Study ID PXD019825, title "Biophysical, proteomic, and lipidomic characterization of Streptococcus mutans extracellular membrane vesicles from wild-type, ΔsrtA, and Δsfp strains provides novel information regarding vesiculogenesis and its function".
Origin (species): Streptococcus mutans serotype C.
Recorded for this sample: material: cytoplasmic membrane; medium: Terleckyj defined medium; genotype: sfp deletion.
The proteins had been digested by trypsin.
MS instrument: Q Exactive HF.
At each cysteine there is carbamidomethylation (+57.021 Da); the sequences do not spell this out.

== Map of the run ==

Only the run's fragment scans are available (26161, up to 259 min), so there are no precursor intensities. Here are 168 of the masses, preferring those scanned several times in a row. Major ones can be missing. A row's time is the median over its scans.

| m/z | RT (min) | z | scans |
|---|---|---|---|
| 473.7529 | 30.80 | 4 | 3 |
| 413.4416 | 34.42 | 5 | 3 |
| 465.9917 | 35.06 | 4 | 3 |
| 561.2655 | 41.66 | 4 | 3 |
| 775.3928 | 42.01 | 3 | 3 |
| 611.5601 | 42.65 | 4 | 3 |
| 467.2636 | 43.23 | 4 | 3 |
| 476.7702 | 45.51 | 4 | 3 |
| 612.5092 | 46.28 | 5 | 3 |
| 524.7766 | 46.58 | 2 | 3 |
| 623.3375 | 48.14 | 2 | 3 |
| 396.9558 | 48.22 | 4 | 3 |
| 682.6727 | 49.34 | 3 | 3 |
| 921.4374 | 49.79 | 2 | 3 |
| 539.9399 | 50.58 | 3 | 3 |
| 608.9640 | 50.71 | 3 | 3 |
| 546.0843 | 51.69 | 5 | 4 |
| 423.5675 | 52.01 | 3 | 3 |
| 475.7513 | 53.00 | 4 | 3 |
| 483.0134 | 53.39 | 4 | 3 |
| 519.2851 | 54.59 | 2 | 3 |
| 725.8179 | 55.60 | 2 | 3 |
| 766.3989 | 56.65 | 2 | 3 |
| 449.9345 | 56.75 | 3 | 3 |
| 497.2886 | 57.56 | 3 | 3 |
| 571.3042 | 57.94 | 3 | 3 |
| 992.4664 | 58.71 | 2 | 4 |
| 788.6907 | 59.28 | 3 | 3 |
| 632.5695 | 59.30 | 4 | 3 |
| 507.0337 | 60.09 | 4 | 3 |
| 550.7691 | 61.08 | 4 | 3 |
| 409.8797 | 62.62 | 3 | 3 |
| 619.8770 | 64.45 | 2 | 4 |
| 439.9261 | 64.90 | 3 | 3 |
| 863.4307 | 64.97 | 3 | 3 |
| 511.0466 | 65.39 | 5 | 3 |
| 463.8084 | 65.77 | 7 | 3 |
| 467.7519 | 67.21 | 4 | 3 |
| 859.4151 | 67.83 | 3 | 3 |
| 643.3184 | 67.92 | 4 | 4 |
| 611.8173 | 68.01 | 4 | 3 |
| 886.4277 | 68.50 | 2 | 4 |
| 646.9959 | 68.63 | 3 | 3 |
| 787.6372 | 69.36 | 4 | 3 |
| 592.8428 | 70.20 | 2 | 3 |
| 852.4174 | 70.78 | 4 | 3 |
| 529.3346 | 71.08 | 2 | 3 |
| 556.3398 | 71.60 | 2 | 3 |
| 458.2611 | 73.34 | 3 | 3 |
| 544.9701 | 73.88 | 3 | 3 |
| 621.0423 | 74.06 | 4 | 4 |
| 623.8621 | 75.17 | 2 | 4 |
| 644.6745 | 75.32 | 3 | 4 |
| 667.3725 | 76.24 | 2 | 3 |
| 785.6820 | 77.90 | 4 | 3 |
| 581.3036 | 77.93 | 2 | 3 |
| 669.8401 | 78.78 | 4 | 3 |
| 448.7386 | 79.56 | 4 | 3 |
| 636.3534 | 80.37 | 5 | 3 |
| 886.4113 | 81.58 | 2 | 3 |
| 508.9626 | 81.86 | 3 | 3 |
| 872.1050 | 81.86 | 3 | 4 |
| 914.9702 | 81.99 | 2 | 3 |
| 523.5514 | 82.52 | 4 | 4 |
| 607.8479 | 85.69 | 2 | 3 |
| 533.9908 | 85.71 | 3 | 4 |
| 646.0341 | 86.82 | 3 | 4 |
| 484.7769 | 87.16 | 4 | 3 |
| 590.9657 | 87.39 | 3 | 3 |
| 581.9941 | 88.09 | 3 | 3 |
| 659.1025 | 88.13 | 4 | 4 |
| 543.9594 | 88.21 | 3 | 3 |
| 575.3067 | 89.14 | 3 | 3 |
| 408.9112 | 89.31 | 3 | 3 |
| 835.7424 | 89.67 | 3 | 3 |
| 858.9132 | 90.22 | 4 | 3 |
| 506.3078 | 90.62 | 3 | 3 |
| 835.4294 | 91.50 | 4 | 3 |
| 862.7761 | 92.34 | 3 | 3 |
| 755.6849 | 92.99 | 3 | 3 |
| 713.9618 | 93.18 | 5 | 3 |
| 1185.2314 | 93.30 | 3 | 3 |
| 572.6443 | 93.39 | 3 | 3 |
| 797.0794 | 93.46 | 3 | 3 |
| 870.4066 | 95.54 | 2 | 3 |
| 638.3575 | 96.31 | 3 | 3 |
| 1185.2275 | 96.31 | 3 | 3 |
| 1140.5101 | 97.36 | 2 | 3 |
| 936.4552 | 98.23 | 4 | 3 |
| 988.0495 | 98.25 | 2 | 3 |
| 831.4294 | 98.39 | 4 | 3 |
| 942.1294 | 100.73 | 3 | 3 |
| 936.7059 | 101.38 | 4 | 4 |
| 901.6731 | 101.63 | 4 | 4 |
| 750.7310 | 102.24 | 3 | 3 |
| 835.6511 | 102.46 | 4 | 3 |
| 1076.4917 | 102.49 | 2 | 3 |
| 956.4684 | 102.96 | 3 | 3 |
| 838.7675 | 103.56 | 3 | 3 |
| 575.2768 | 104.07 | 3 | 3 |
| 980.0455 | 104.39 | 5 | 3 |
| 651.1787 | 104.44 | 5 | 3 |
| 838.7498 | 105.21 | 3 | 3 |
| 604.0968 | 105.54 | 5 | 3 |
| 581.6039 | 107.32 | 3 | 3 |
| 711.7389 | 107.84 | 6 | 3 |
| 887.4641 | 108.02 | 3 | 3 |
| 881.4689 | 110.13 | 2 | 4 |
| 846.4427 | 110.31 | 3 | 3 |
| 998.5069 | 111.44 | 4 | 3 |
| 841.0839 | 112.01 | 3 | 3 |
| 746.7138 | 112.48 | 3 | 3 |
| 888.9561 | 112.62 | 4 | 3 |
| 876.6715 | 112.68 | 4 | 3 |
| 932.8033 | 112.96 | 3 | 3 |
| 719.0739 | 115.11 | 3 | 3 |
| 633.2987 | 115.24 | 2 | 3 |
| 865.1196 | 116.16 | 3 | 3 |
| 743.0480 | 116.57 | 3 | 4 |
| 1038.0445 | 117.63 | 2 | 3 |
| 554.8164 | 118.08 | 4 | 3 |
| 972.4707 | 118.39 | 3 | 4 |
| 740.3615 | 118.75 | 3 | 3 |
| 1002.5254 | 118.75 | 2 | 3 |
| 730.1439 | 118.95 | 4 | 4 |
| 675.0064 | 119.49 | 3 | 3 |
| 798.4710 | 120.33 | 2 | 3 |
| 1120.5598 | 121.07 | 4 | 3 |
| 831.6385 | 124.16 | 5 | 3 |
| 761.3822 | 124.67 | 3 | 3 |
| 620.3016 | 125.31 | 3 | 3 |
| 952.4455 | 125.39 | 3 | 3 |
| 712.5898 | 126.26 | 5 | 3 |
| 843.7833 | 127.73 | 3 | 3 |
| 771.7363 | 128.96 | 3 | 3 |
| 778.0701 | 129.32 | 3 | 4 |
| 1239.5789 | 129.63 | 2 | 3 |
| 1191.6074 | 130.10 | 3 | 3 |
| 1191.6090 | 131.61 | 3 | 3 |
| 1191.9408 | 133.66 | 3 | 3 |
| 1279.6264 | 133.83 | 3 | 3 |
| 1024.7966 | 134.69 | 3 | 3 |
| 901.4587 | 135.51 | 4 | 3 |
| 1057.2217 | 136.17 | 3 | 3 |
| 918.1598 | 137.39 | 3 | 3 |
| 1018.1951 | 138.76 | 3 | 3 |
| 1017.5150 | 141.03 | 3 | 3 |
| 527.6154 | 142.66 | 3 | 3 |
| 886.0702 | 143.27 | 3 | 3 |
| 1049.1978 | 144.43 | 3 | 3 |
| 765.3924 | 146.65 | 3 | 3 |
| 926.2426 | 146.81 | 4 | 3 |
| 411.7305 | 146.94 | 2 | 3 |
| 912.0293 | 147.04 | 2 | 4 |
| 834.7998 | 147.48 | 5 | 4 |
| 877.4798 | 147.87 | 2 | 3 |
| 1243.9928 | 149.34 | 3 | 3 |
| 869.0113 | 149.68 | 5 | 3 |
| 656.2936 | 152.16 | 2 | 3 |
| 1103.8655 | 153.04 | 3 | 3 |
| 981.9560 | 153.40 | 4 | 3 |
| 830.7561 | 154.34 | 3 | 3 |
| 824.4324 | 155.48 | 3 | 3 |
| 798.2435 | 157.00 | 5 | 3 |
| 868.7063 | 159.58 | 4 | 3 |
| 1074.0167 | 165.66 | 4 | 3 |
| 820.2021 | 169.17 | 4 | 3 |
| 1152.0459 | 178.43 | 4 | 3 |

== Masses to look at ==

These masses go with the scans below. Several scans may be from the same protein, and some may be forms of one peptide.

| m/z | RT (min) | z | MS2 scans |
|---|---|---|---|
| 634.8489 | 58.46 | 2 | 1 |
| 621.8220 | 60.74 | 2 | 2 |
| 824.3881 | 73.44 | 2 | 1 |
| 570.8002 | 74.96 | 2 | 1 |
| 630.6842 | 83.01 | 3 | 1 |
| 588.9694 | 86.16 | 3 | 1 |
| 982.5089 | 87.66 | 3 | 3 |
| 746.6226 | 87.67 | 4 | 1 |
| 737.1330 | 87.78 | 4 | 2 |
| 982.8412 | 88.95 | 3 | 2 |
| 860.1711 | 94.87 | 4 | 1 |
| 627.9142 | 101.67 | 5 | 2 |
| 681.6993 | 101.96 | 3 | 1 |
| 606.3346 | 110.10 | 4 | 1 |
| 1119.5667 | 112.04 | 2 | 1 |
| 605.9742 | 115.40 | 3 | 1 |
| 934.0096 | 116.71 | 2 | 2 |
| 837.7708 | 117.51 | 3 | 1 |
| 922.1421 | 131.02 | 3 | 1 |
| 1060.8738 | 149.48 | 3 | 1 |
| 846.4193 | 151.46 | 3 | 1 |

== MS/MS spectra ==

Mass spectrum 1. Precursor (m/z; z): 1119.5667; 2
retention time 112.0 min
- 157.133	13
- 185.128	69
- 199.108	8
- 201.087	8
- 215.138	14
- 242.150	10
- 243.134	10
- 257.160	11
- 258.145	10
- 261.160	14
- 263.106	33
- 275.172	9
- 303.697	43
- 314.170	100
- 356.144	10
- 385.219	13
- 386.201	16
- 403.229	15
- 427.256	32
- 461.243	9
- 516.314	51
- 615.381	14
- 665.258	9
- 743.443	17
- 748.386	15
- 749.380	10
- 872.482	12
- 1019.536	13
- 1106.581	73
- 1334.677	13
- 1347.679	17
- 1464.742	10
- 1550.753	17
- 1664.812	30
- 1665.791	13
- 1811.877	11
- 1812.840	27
Candidate sequences:
1. LAEIFNSEDISFEQVLQQK [0.99]
Source protein: Homoserine dehydrogenase (SMU_965, Q8DUG5)
Annotated peaks:
m/z 275.172: y2
m/z 403.229: y3
m/z 516.314: y4
m/z 615.381: y5
m/z 743.443: y6
m/z 872.482: y7
m/z 1106.581: y9
m/z 1550.753: y13
m/z 1664.812: y14
m/z 1811.877: y15
m/z 185.128: b2
m/z 314.170: b3
m/z 427.256: b4
m/z 257.160: y2-H2O
m/z 258.145: y2-NH3
m/z 385.219: y3-H2O
m/z 386.201: y3-NH3
m/z 157.133: a2
m/z 201.087: int. AE
m/z 215.138: int. EI-CO
m/z 242.150: int. LQ
m/z 243.134: int. EI
m/z 261.160: int. IF

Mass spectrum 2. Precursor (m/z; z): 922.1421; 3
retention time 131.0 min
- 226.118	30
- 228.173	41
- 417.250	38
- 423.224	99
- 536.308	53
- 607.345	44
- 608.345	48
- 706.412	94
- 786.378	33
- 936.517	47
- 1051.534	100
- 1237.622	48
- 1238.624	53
Candidate sequences:
1. VKFLLDTPQQDGGQWDMVVALFEK [0.90]
Source protein: Aminopeptidase (pepC, Q8DVL5)
Annotated peaks:
m/z 423.224: y3
m/z 536.308: y4
m/z 607.345: y5
m/z 706.412: y6
m/z 936.517: y8
m/z 1051.534: y9
m/z 1237.622: y10
m/z 228.173: b2
m/z 226.118: int. PQ
m/z 1238.624: y10+i

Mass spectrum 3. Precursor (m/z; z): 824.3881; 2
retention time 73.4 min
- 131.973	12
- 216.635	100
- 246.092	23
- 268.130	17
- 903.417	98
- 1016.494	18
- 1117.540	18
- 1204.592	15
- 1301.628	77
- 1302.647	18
Candidate sequences:
1. MNTPSTIGGNWQWR [0.90]
Source protein: 4-alpha-glucanotransferase (malQ, A0AAX1K2T7)
Annotated peaks:
m/z 903.417: y7
m/z 1016.494: y8
m/z 1117.540: y9
m/z 1204.592: y10
m/z 1301.628: y11
m/z 246.092: b2

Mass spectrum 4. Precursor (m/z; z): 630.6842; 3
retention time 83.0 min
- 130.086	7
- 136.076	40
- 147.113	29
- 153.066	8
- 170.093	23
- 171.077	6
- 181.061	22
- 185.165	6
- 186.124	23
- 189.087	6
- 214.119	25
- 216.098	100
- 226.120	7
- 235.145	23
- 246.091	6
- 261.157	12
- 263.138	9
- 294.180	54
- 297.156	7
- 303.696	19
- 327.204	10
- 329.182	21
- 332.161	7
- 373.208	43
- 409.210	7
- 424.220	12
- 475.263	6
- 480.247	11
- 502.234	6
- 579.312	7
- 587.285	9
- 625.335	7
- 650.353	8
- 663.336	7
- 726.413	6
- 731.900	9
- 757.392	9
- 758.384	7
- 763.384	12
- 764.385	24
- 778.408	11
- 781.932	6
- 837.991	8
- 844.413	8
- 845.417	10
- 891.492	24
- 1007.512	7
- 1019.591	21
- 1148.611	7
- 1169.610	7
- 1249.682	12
Candidate sequences:
1. SQLVNVTEKLQAVADFK [0.99]
Source protein: Homoserine dehydrogenase (SMU_965, Q8DUG5)
Annotated peaks:
m/z 147.113: y1
m/z 294.180: y2
m/z 409.210: y3
m/z 480.247: y4
m/z 579.312: y5
m/z 650.353: y6
m/z 778.408: y7
m/z 891.492: y8
m/z 1019.591: y9
m/z 1148.611: y10
m/z 1249.682: y11
m/z 625.335: y11^2
m/z 731.900: y13^2
m/z 837.991: y15^2
m/z 216.098: b2
m/z 329.182: b3
m/z 130.086: y1-NH3
m/z 186.124: int. VN-CO
m/z 214.119: int. VN
m/z 327.204: int. LVN

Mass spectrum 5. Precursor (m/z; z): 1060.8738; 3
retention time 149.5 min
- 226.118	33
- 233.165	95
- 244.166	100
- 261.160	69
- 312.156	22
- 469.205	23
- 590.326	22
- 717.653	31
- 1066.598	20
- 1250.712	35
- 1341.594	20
Candidate sequences:
1. FLLDTPQQDGGQWDMVVALFEKYGVVPK [0.60]
Source protein: Aminopeptidase (pepC, Q8DVL5), if the peptide is right
Annotated peaks:
m/z 244.166: y2
m/z 1066.598: y9
m/z 1250.712: y11
m/z 261.160: b2
m/z 590.326: b5
m/z 233.165: a2
m/z 226.118: int. PQ
m/z 469.205: int. PQQD

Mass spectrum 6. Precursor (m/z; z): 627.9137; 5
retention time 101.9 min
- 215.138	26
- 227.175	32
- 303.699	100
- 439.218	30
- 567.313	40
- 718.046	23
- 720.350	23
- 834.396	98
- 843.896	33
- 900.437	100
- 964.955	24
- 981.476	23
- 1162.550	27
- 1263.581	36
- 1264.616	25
Candidate sequences:
1. LISDFKLENFELSQAHTFFWDKYEK [0.90]
Source protein: Aminopeptidase (pepC, Q8DVL5)
Annotated peaks:
m/z 439.218: y3
m/z 567.313: y4
m/z 1162.550: y8
m/z 1263.581: y9
m/z 843.896: y13^2
m/z 900.437: y14^2
m/z 964.955: y15^2
m/z 227.175: b2

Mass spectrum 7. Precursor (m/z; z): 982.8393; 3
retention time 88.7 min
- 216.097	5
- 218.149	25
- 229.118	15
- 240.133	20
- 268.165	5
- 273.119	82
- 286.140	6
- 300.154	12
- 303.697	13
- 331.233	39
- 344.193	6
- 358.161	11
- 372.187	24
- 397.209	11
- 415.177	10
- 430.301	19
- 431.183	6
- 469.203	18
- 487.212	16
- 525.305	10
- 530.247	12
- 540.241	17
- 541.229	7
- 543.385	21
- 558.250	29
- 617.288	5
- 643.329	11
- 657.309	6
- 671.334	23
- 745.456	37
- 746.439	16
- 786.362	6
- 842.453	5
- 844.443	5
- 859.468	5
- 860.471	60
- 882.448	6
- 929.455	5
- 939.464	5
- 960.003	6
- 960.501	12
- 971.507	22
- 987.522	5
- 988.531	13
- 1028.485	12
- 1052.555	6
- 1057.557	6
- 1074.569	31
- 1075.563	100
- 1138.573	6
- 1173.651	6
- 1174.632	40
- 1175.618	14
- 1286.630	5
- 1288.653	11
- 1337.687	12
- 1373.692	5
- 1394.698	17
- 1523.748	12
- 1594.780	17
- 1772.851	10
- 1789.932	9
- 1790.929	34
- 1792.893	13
Candidate sequences:
1. SGQVDAIDLEKPVAEGYVSQN[+0.9840]SDLVLAK [0.95]
Source protein: Amino acid transporter, amino acid-binding protein (SMU_817, Q8DUS9)
Annotated peaks:
m/z 218.149: y2
m/z 331.233: y3
m/z 430.301: y4
m/z 543.385: y5
m/z 745.456: y7
m/z 860.471: y8
m/z 988.531: y9
m/z 1075.563: y10
m/z 1174.632: y11
m/z 1337.687: y12
m/z 1394.698: y13
m/z 1523.748: y14
m/z 1594.780: y15
m/z 1790.929: y17
m/z 960.003: y18^2
m/z 1138.573: y21^2
m/z 273.119: b3
m/z 372.187: b4
m/z 487.212: b5
m/z 558.250: b6
m/z 671.334: b7
m/z 786.362: b8
m/z 1028.485: b10
m/z 1772.851: b17
m/z 842.453: y8-H2O
m/z 971.507: y9-NH3
m/z 1057.557: y10-H2O
m/z 469.203: b5-H2O
m/z 540.241: b6-H2O
m/z 541.229: b6-NH3
m/z 344.193: a4
m/z 216.097: int. SQ
m/z 229.118: int. ID
m/z 268.165: int. PVA
m/z 286.140: int. VDA
m/z 300.154: int. DAI
m/z 358.161: int. DLE
m/z 397.209: int. PVAE
m/z 617.288: int. PVAEGY
m/z 960.501: y18^2+i

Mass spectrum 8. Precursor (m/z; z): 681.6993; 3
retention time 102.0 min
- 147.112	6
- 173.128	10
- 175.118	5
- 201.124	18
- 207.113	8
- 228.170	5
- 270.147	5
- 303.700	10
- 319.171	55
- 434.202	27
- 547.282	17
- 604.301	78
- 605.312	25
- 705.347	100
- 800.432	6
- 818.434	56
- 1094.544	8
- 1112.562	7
Candidate sequences:
1. VKFETVSFSSILTGIDSGR [0.99]
Source protein: Transporter substrate-binding domain-containing protein (IGS65_005615, A0AAX1JZT6)
Annotated peaks:
m/z 175.118: y1
m/z 319.171: y3
m/z 434.202: y4
m/z 547.282: y5
m/z 604.301: y6
m/z 705.347: y7
m/z 818.434: y8
m/z 228.170: b2
m/z 1112.562: b10
m/z 800.432: y8-H2O
m/z 1094.544: b10-H2O
m/z 173.128: int. TV-CO
m/z 201.124: int. TV

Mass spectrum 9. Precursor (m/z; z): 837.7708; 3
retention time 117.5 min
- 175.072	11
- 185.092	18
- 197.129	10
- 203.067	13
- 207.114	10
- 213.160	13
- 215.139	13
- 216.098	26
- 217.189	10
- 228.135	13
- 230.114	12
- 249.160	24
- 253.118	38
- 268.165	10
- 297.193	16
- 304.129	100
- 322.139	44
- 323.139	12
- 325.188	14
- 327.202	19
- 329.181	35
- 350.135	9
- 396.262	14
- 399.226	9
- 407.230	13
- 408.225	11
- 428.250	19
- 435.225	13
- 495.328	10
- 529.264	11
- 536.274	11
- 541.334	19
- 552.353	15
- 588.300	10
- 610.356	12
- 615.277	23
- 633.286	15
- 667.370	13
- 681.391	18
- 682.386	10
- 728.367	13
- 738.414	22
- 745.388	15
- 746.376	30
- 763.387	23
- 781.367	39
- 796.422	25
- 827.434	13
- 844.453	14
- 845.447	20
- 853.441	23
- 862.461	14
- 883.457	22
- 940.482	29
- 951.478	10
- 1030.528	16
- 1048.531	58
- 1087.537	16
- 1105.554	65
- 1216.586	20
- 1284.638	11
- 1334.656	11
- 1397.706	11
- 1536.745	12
Candidate sequences: unidentified

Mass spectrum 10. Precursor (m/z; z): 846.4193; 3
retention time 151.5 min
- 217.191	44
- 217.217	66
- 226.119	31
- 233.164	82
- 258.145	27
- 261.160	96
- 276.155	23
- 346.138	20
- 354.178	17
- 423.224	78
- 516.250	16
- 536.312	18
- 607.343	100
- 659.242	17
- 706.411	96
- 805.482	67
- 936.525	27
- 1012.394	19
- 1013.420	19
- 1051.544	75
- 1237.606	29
Relative to scan 2, this peptide measures about 227.17 Da lighter. Recurring here: scan 2's y3, y4, y5, y6, y8 and y9.
Candidate sequences:
1. FLLDTPQQDGGQWDMVVALFEK [0.90]
Source protein: Aminopeptidase (pepC, Q8DVL5)
Annotated peaks:
m/z 276.155: y2
m/z 423.224: y3
m/z 536.312: y4
m/z 607.343: y5
m/z 706.411: y6
m/z 805.482: y7
m/z 936.525: y8
m/z 1051.544: y9
m/z 261.160: b2
m/z 258.145: y2-H2O
m/z 233.164: a2
m/z 226.119: int. PQ
m/z 354.178: int. PQQ

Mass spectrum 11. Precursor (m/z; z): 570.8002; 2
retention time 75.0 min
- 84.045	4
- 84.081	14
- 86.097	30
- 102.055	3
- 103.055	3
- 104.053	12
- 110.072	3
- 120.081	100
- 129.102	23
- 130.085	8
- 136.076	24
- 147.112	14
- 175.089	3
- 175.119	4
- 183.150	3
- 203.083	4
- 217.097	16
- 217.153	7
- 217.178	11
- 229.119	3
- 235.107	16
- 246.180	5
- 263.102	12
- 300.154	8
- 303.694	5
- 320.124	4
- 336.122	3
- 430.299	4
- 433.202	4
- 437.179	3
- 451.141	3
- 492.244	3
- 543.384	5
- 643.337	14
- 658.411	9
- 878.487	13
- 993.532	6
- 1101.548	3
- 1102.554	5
Candidate sequences:
1. FDGYDIALVK [0.99]
Source protein: Transporter substrate-binding domain-containing protein (IGS65_005615, A0AAX1JZT6)
Annotated peaks:
m/z 147.112: y1
m/z 246.180: y2
m/z 430.299: y4
m/z 543.384: y5
m/z 658.411: y6
m/z 878.487: y8
m/z 993.532: y9
m/z 263.102: b2
m/z 320.124: b3
m/z 129.102: y1-H2O
m/z 130.085: y1-NH3
m/z 235.107: a2
m/z 229.119: int. DI
m/z 300.154: int. DIA
m/z 451.141: int. DGYD
m/z 84.081: immonium K-NH3
m/z 86.097: immonium L/I
m/z 120.081: immonium F
m/z 136.076: immonium Y

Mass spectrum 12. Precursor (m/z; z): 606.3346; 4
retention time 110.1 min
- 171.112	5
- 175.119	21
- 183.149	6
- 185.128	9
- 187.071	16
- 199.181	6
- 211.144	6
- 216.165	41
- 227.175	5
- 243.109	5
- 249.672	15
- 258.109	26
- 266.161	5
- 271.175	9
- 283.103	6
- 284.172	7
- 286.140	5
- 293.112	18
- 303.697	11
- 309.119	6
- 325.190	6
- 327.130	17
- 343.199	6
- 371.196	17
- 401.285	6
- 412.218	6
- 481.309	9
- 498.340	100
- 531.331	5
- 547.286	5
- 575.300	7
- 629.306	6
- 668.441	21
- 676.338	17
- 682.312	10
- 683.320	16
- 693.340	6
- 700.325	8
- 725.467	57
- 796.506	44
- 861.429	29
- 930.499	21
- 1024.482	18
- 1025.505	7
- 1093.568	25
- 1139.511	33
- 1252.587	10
Candidate sequences:
1. LAQDKGVAFYYEAAVAGGIPILR [0.90]
Source protein: Homoserine dehydrogenase (SMU_965, Q8DUG5)
Annotated peaks:
m/z 175.119: y1
m/z 401.285: y3
m/z 498.340: y4
m/z 249.672: y4^2
m/z 668.441: y6
m/z 725.467: y7
m/z 796.506: y8
m/z 185.128: b2
m/z 930.499: b9
m/z 1093.568: b10
m/z 547.286: b10^2
m/z 693.340: b12^2
m/z 271.175: y2-NH3
m/z 481.309: y4-NH3
m/z 171.112: int. VA
m/z 183.149: int. IP-CO
m/z 199.181: int. IL-CO
m/z 211.144: int. IP
m/z 227.175: int. IL
m/z 293.112: int. YE

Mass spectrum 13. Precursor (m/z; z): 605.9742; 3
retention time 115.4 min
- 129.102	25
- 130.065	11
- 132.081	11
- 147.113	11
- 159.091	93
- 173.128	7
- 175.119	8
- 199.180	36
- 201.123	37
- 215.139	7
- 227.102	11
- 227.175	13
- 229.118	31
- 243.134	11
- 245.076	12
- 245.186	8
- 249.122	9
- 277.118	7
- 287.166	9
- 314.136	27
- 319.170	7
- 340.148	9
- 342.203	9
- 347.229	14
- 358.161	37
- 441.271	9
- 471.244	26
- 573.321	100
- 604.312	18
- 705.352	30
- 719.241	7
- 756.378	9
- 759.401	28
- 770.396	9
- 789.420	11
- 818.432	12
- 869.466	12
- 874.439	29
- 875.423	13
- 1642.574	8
Compared with scan 8, this peptide measures about 227.18 Da lighter. Shared peaks include scan 8's y1, y3, y6, y7 and y8.
Candidate sequences:
1. FETVSFSSILTGIDSGR [0.90]
Source protein: Transporter substrate-binding domain-containing protein (IGS65_005615, A0AAX1JZT6)
Annotated peaks:
m/z 175.119: y1
m/z 319.170: y3
m/z 604.312: y6
m/z 705.352: y7
m/z 818.432: y8
m/z 770.396: y15^2
m/z 277.118: b2
m/z 249.122: a2
Likely co-fragmented peptide: LLEDLEDLDWPESIK/3 at m/z 605.64, with y1 147.113, b2 227.175, y3 347.229, b4 471.244, y5 573.321, y6 759.401

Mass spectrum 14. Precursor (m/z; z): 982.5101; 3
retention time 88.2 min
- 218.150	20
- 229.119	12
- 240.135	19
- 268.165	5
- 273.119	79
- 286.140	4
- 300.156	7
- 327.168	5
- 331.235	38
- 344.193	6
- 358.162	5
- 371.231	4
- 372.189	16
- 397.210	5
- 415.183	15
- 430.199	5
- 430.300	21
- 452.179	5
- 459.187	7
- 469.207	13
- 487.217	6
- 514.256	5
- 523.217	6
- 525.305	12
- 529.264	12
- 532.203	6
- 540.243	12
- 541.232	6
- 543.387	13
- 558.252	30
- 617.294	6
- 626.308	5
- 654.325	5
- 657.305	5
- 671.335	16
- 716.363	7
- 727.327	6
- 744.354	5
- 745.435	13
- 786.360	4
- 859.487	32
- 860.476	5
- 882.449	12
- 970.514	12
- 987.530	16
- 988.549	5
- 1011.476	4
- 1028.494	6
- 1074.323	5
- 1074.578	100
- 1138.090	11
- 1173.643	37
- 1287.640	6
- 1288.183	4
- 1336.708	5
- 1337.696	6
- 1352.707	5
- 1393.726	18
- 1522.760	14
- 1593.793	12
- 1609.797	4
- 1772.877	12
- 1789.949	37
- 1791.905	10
Compared with scan 7, this peptide measures about 0.99 Da lighter. The peaks in common include scan 7's b7, b8, b10, b17, y2, y3, y4 and y5. Moved by the same mass: that scan's y8 to 859.487, y9 to 987.530, y10 to 1074.578, y11 to 1173.643, y12 to 1336.708.
Candidate sequences:
1. SGQVDAIDLEKPVAEGYVSQNSDLVLAK [0.99]
Source protein: Amino acid transporter, amino acid-binding protein (SMU_817, Q8DUS9)
Annotated peaks:
m/z 218.150: y2
m/z 331.235: y3
m/z 430.300: y4
m/z 543.387: y5
m/z 745.435: y7
m/z 859.487: y8
m/z 987.530: y9
m/z 1074.578: y10
m/z 1173.643: y11
m/z 1336.708: y12
m/z 1393.726: y13
m/z 1522.760: y14
m/z 1593.793: y15
m/z 1789.949: y17
m/z 1138.090: y21^2
m/z 273.119: b3
m/z 372.189: b4
m/z 487.217: b5
m/z 558.252: b6
m/z 671.335: b7
m/z 786.360: b8
m/z 1028.494: b10
m/z 1352.707: b13
m/z 1609.797: b16
m/z 1772.877: b17
m/z 970.514: y9-NH3
m/z 469.207: b5-H2O
m/z 540.243: b6-H2O
m/z 541.232: b6-NH3
m/z 1011.476: b10-NH3
m/z 344.193: a4
m/z 229.119: int. ID
m/z 268.165: int. PVA
m/z 286.140: int. VDA
m/z 300.156: int. DAI
m/z 358.162: int. DLE
m/z 371.231: int. LEK
m/z 397.210: int. PVAE
m/z 415.183: int. DAID
m/z 617.294: int. PVAEGY

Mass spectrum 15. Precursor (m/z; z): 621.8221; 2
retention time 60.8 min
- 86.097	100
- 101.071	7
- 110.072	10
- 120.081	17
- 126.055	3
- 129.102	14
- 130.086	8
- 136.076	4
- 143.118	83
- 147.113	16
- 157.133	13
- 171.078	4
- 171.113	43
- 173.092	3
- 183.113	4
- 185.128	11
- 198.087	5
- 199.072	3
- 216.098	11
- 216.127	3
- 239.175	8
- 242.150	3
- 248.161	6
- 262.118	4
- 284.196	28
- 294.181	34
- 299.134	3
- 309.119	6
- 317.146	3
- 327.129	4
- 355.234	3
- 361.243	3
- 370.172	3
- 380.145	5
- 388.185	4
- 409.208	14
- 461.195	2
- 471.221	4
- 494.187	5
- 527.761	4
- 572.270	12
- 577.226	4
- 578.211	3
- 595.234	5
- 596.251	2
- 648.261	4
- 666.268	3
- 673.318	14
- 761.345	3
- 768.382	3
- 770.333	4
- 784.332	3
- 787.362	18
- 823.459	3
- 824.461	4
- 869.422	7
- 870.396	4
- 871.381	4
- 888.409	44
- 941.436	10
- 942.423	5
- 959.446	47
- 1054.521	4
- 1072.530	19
Candidate sequences:
1. GILATNTYDFK [0.99]
Source protein: Aminopeptidase (pepC, Q8DVL5)
Annotated peaks:
m/z 147.113: y1
m/z 294.181: y2
m/z 409.208: y3
m/z 572.270: y4
m/z 673.318: y5
m/z 787.362: y6
m/z 888.409: y7
m/z 959.446: y8
m/z 1072.530: y9
m/z 171.113: b2
m/z 284.196: b3
m/z 355.234: b4
m/z 129.102: y1-H2O
m/z 130.086: y1-NH3
m/z 770.333: y6-NH3
m/z 870.396: y7-H2O
m/z 871.381: y7-NH3
m/z 941.436: y8-H2O
m/z 942.423: y8-NH3
m/z 471.221: y8-H2O^2
m/z 1054.521: y9-H2O
m/z 527.761: y9-H2O^2
m/z 143.118: a2
m/z 157.133: int. LA-CO
m/z 173.092: int. AT
m/z 185.128: int. LA
m/z 198.087: int. TN-H2O
m/z 216.098: int. TN
m/z 299.134: int. TNT-H2O
m/z 317.146: int. TNT
m/z 380.145: int. TYD
m/z 388.185: int. ATNT
m/z 494.187: int. NTYD
m/z 86.097: immonium L/I
m/z 120.081: immonium F
m/z 136.076: immonium Y

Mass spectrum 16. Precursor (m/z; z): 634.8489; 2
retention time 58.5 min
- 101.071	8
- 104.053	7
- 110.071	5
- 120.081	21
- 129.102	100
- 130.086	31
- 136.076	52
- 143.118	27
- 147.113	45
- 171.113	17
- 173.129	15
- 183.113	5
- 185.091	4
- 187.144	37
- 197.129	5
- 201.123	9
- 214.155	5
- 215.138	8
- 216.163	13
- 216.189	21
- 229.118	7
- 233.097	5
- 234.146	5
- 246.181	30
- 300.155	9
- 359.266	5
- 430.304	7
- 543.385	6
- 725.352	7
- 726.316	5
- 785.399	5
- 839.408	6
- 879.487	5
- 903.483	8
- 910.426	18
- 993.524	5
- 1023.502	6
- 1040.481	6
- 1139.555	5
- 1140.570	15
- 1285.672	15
Compared with scan 11, the neutral mass is about 128.10 Da heavier. Recurring here: scan 11's y1, y2, y4, y5 and y9.
Candidate sequences:
1. KFDGYDIALVK [0.99]
Source protein: Transporter substrate-binding domain-containing protein (IGS65_005615, A0AAX1JZT6)
Annotated peaks:
m/z 147.113: y1
m/z 246.181: y2
m/z 359.266: y3
m/z 430.304: y4
m/z 543.385: y5
m/z 993.524: y9
m/z 726.316: b6
m/z 839.408: b7
m/z 910.426: b8
m/z 1023.502: b9
m/z 129.102: y1-H2O
m/z 130.086: y1-NH3
m/z 300.155: int. DIA
m/z 120.081: immonium F
m/z 136.076: immonium Y

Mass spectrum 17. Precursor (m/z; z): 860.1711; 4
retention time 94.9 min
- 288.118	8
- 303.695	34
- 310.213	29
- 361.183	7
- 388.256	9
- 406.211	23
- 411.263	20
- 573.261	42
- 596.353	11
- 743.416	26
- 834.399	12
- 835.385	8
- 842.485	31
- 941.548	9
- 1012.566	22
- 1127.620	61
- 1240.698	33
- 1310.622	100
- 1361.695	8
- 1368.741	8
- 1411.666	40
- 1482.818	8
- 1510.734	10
Candidate sequences:
1. ASGSENAAHSTQADSAEIDLNQIDAVVFAHGIAK [0.90]
Source protein: PTS system mannitol-specific EIICB component (IGS65_002375, A0AAX1K3Q9)
Annotated peaks:
m/z 388.256: y4
m/z 596.353: y6
m/z 743.416: y7
m/z 842.485: y8
m/z 941.548: y9
m/z 1127.620: y11
m/z 1240.698: y12
m/z 1368.741: y13
m/z 1482.818: y14
m/z 288.118: int. SAE

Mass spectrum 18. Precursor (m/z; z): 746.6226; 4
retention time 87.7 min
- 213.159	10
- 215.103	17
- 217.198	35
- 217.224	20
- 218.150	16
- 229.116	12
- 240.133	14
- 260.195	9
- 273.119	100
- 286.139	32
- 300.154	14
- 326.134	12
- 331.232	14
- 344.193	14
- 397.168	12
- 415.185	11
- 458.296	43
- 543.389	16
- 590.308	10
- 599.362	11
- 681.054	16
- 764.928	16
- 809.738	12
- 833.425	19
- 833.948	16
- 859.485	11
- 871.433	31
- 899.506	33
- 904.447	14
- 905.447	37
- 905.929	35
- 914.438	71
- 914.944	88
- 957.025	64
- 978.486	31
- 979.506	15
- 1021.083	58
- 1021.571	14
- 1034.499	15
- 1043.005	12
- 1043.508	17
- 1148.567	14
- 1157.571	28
Candidate sequences:
1. SGQVDAIDLEKPVAEGYVSQNSDLVLAK plus a potassium ion in place of a proton (+37.956 Da), site not determined [0.40]
Source protein: Amino acid transporter, amino acid-binding protein (SMU_817, Q8DUS9), if the peptide is right
Annotated peaks:
m/z 218.150: y2
m/z 331.232: y3
m/z 543.389: y5
m/z 859.485: y8
m/z 914.438: y17^2
m/z 978.486: y18^2
m/z 1043.005: y19^2
m/z 871.433: y24^3
m/z 904.447: y25^3
m/z 273.119: b3
m/z 905.929: b17^2
m/z 905.447: y17-H2O^2
m/z 1034.499: y19-NH3^2
m/z 1148.567: y21-NH3^2
m/z 286.139: int. VDA
m/z 300.154: int. DAI
m/z 914.944: y17^2+i
m/z 1043.508: y19^2+i

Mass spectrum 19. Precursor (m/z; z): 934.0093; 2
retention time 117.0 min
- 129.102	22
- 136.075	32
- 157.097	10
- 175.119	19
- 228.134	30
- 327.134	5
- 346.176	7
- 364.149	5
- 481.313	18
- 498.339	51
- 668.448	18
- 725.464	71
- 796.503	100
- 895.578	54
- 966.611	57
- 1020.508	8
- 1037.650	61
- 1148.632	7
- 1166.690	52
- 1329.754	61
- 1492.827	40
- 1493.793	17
Against scan 12, the neutral mass is about 555.31 Da lighter. Shared peaks include that scan's y1, y4, y6, y7 and y8.
Candidate sequences:
1. GVAFYYEAAVAGGIPILR [0.99]
Source protein: Homoserine dehydrogenase (SMU_965, Q8DUG5)
Annotated peaks:
m/z 175.119: y1
m/z 498.339: y4
m/z 668.448: y6
m/z 725.464: y7
m/z 796.503: y8
m/z 895.578: y9
m/z 966.611: y10
m/z 1037.650: y11
m/z 1166.690: y12
m/z 1329.754: y13
m/z 1492.827: y14
m/z 157.097: b2
m/z 228.134: b3
m/z 481.313: y4-NH3
m/z 129.102: a2
m/z 327.134: int. YY
m/z 364.149: int. YEA
m/z 136.075: immonium Y

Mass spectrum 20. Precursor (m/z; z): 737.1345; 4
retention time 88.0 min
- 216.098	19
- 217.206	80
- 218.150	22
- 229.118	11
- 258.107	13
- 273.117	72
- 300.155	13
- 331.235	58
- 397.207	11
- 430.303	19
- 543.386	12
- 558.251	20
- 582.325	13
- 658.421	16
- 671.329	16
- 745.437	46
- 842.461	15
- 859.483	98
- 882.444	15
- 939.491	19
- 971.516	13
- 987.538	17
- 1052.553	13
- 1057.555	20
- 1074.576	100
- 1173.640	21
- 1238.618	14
The same neutral mass as scan 14, at another charge and at about the same time. Recurring here: that scan's y3, y4, y5, y7, y8, y9, y10 and y11.
Candidate sequences:
1. SGQVDAIDLEKPVAEGYVSQNSDLVLAK [0.90]
Source protein: Amino acid transporter, amino acid-binding protein (SMU_817, Q8DUS9)
Annotated peaks:
m/z 218.150: y2
m/z 331.235: y3
m/z 430.303: y4
m/z 543.386: y5
m/z 658.421: y6
m/z 745.437: y7
m/z 859.483: y8
m/z 987.538: y9
m/z 1074.576: y10
m/z 1173.640: y11
m/z 273.117: b3
m/z 558.251: b6
m/z 671.329: b7
m/z 842.461: y8-NH3
m/z 1057.555: y10-NH3
m/z 216.098: int. SQ
m/z 229.118: int. ID
m/z 258.107: int. AEG
m/z 300.155: int. DAI
m/z 397.207: int. PVAE

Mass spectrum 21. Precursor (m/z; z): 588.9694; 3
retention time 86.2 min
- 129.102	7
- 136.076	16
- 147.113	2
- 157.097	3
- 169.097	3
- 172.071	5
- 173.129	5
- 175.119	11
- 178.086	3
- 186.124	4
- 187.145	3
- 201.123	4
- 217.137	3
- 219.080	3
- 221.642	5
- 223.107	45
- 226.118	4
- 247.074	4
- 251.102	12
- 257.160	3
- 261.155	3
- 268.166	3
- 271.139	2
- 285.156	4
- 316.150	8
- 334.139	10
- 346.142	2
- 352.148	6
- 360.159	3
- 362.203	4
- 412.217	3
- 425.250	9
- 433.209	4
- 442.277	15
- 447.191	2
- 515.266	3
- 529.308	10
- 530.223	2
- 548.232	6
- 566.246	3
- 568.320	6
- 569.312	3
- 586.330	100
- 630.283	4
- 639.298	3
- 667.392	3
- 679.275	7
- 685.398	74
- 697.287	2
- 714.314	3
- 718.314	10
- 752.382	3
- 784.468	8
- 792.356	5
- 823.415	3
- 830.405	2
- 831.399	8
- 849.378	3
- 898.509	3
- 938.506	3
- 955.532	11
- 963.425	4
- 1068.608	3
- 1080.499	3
Candidate sequences:
1. SYTVDMLGNVVGSPAVR [0.99]
Source protein: Aminopeptidase (pepC, Q8DVL5)
Annotated peaks:
m/z 175.119: y1
m/z 442.277: y4
m/z 221.642: y4^2
m/z 529.308: y5
m/z 586.330: y6
m/z 685.398: y7
m/z 784.468: y8
m/z 898.509: y9
m/z 955.532: y10
m/z 1068.608: y11
m/z 251.102: b2
m/z 352.148: b3
m/z 566.246: b5
m/z 697.287: b6
m/z 1080.499: b10
m/z 257.160: y2-NH3
m/z 425.250: y4-NH3
m/z 568.320: y6-H2O
m/z 285.156: y6-NH3^2
m/z 667.392: y7-H2O
m/z 938.506: y10-NH3
m/z 334.139: b3-H2O
m/z 433.209: b4-H2O
m/z 548.232: b5-H2O
m/z 679.275: b6-H2O
m/z 792.356: b7-H2O
m/z 849.378: b8-H2O
m/z 963.425: b9-H2O
m/z 223.107: a2
m/z 129.102: int. VG-CO
m/z 157.097: int. VG
m/z 169.097: int. PA
m/z 172.071: int. GN
m/z 173.129: int. TV-CO
m/z 201.123: int. TV
m/z 219.080: int. DM-CO
m/z 247.074: int. DM
m/z 268.166: int. PAV
m/z 271.139: int. GNV
m/z 316.150: int. TVD
m/z 346.142: int. VDM
m/z 360.159: int. DML
m/z 447.191: int. TVDM
m/z 136.076: immonium Y
Likely co-fragmented peptide: YRPDADILALTFDEK/3 at m/z 589.64, with y1 147.113, y5 639.298, b6 718.314, y6 752.382, y7 823.415, b7 831.399

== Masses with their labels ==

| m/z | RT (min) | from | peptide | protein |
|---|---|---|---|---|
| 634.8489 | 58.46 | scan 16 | KFDGYDIALVK | Transporter substrate-binding domain-containing protein (A0AAX1JZT6) |
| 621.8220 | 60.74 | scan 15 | GILATNTYDFK | pepC |
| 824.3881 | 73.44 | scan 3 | MNTPSTIGGNWQWR | malQ |
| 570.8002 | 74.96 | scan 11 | FDGYDIALVK | Transporter substrate-binding domain-containing protein (A0AAX1JZT6) |
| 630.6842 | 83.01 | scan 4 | SQLVNVTEKLQAVADFK | Homoserine dehydrogenase (Q8DUG5) |
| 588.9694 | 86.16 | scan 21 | SYTVDMLGNVVGSPAVR | pepC |
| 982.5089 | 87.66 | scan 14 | SGQVDAIDLEKPVAEGYVSQNSDLVLAK | Amino acid transporter, amino acid-binding protein (Q8DUS9) |
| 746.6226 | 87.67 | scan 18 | SGQVDAIDLEKPVAEGYVSQNSDLVLAK, carrying a potassium ion in place of a proton (+37.956 Da) at an undetermined site (only a guess) | Amino acid transporter, amino acid-binding protein (Q8DUS9), if the peptide is right |
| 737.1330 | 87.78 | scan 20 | SGQVDAIDLEKPVAEGYVSQNSDLVLAK | Amino acid transporter, amino acid-binding protein (Q8DUS9) |
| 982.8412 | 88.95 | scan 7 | SGQVDAIDLEKPVAEGYVSQN[+0.9840]SDLVLAK | Amino acid transporter, amino acid-binding protein (Q8DUS9) |
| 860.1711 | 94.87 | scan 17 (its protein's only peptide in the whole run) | ASGSENAAHSTQADSAEIDLNQIDAVVFAHGIAK | PTS system mannitol-specific EIICB component (A0AAX1K3Q9) (rests on one peptide) |
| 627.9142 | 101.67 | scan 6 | LISDFKLENFELSQAHTFFWDKYEK | pepC |
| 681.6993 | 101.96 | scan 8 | VKFETVSFSSILTGIDSGR | Transporter substrate-binding domain-containing protein (A0AAX1JZT6) |
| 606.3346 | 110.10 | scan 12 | LAQDKGVAFYYEAAVAGGIPILR | Homoserine dehydrogenase (Q8DUG5) |
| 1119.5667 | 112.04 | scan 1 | LAEIFNSEDISFEQVLQQK | Homoserine dehydrogenase (Q8DUG5) |
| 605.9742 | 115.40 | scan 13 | FETVSFSSILTGIDSGR | Transporter substrate-binding domain-containing protein (A0AAX1JZT6) |
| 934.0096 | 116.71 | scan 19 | GVAFYYEAAVAGGIPILR | Homoserine dehydrogenase (Q8DUG5) |
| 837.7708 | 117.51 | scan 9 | unknown | - |
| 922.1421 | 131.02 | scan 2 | VKFLLDTPQQDGGQWDMVVALFEK | pepC |
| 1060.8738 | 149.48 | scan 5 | FLLDTPQQDGGQWDMVVALFEKYGVVPK (uncertain) | pepC, if the peptide is right |
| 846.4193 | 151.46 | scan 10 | FLLDTPQQDGGQWDMVVALFEK | pepC |

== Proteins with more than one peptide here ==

- Scans 1, 4, 12 and 19: 4 peptides of Homoserine dehydrogenase (SMU_965, Q8DUG5). These scans cover residues 119-141, 366-384 and 402-418 of its 428 residues.
- Scans 2, 6, 10, 15 and 21: 5 peptides of Aminopeptidase (pepC, Q8DVL5). These scans cover residues 82-106, 127-150, 275-291 and 329-339 of its 444 residues. Scan 5 may belong here too.
- Scans 8, 11, 13 and 16: 4 peptides of Transporter substrate-binding domain-containing protein (IGS65_005615, A0AAX1JZT6). These scans cover residues 51-61 and 72-90 of its 273 residues.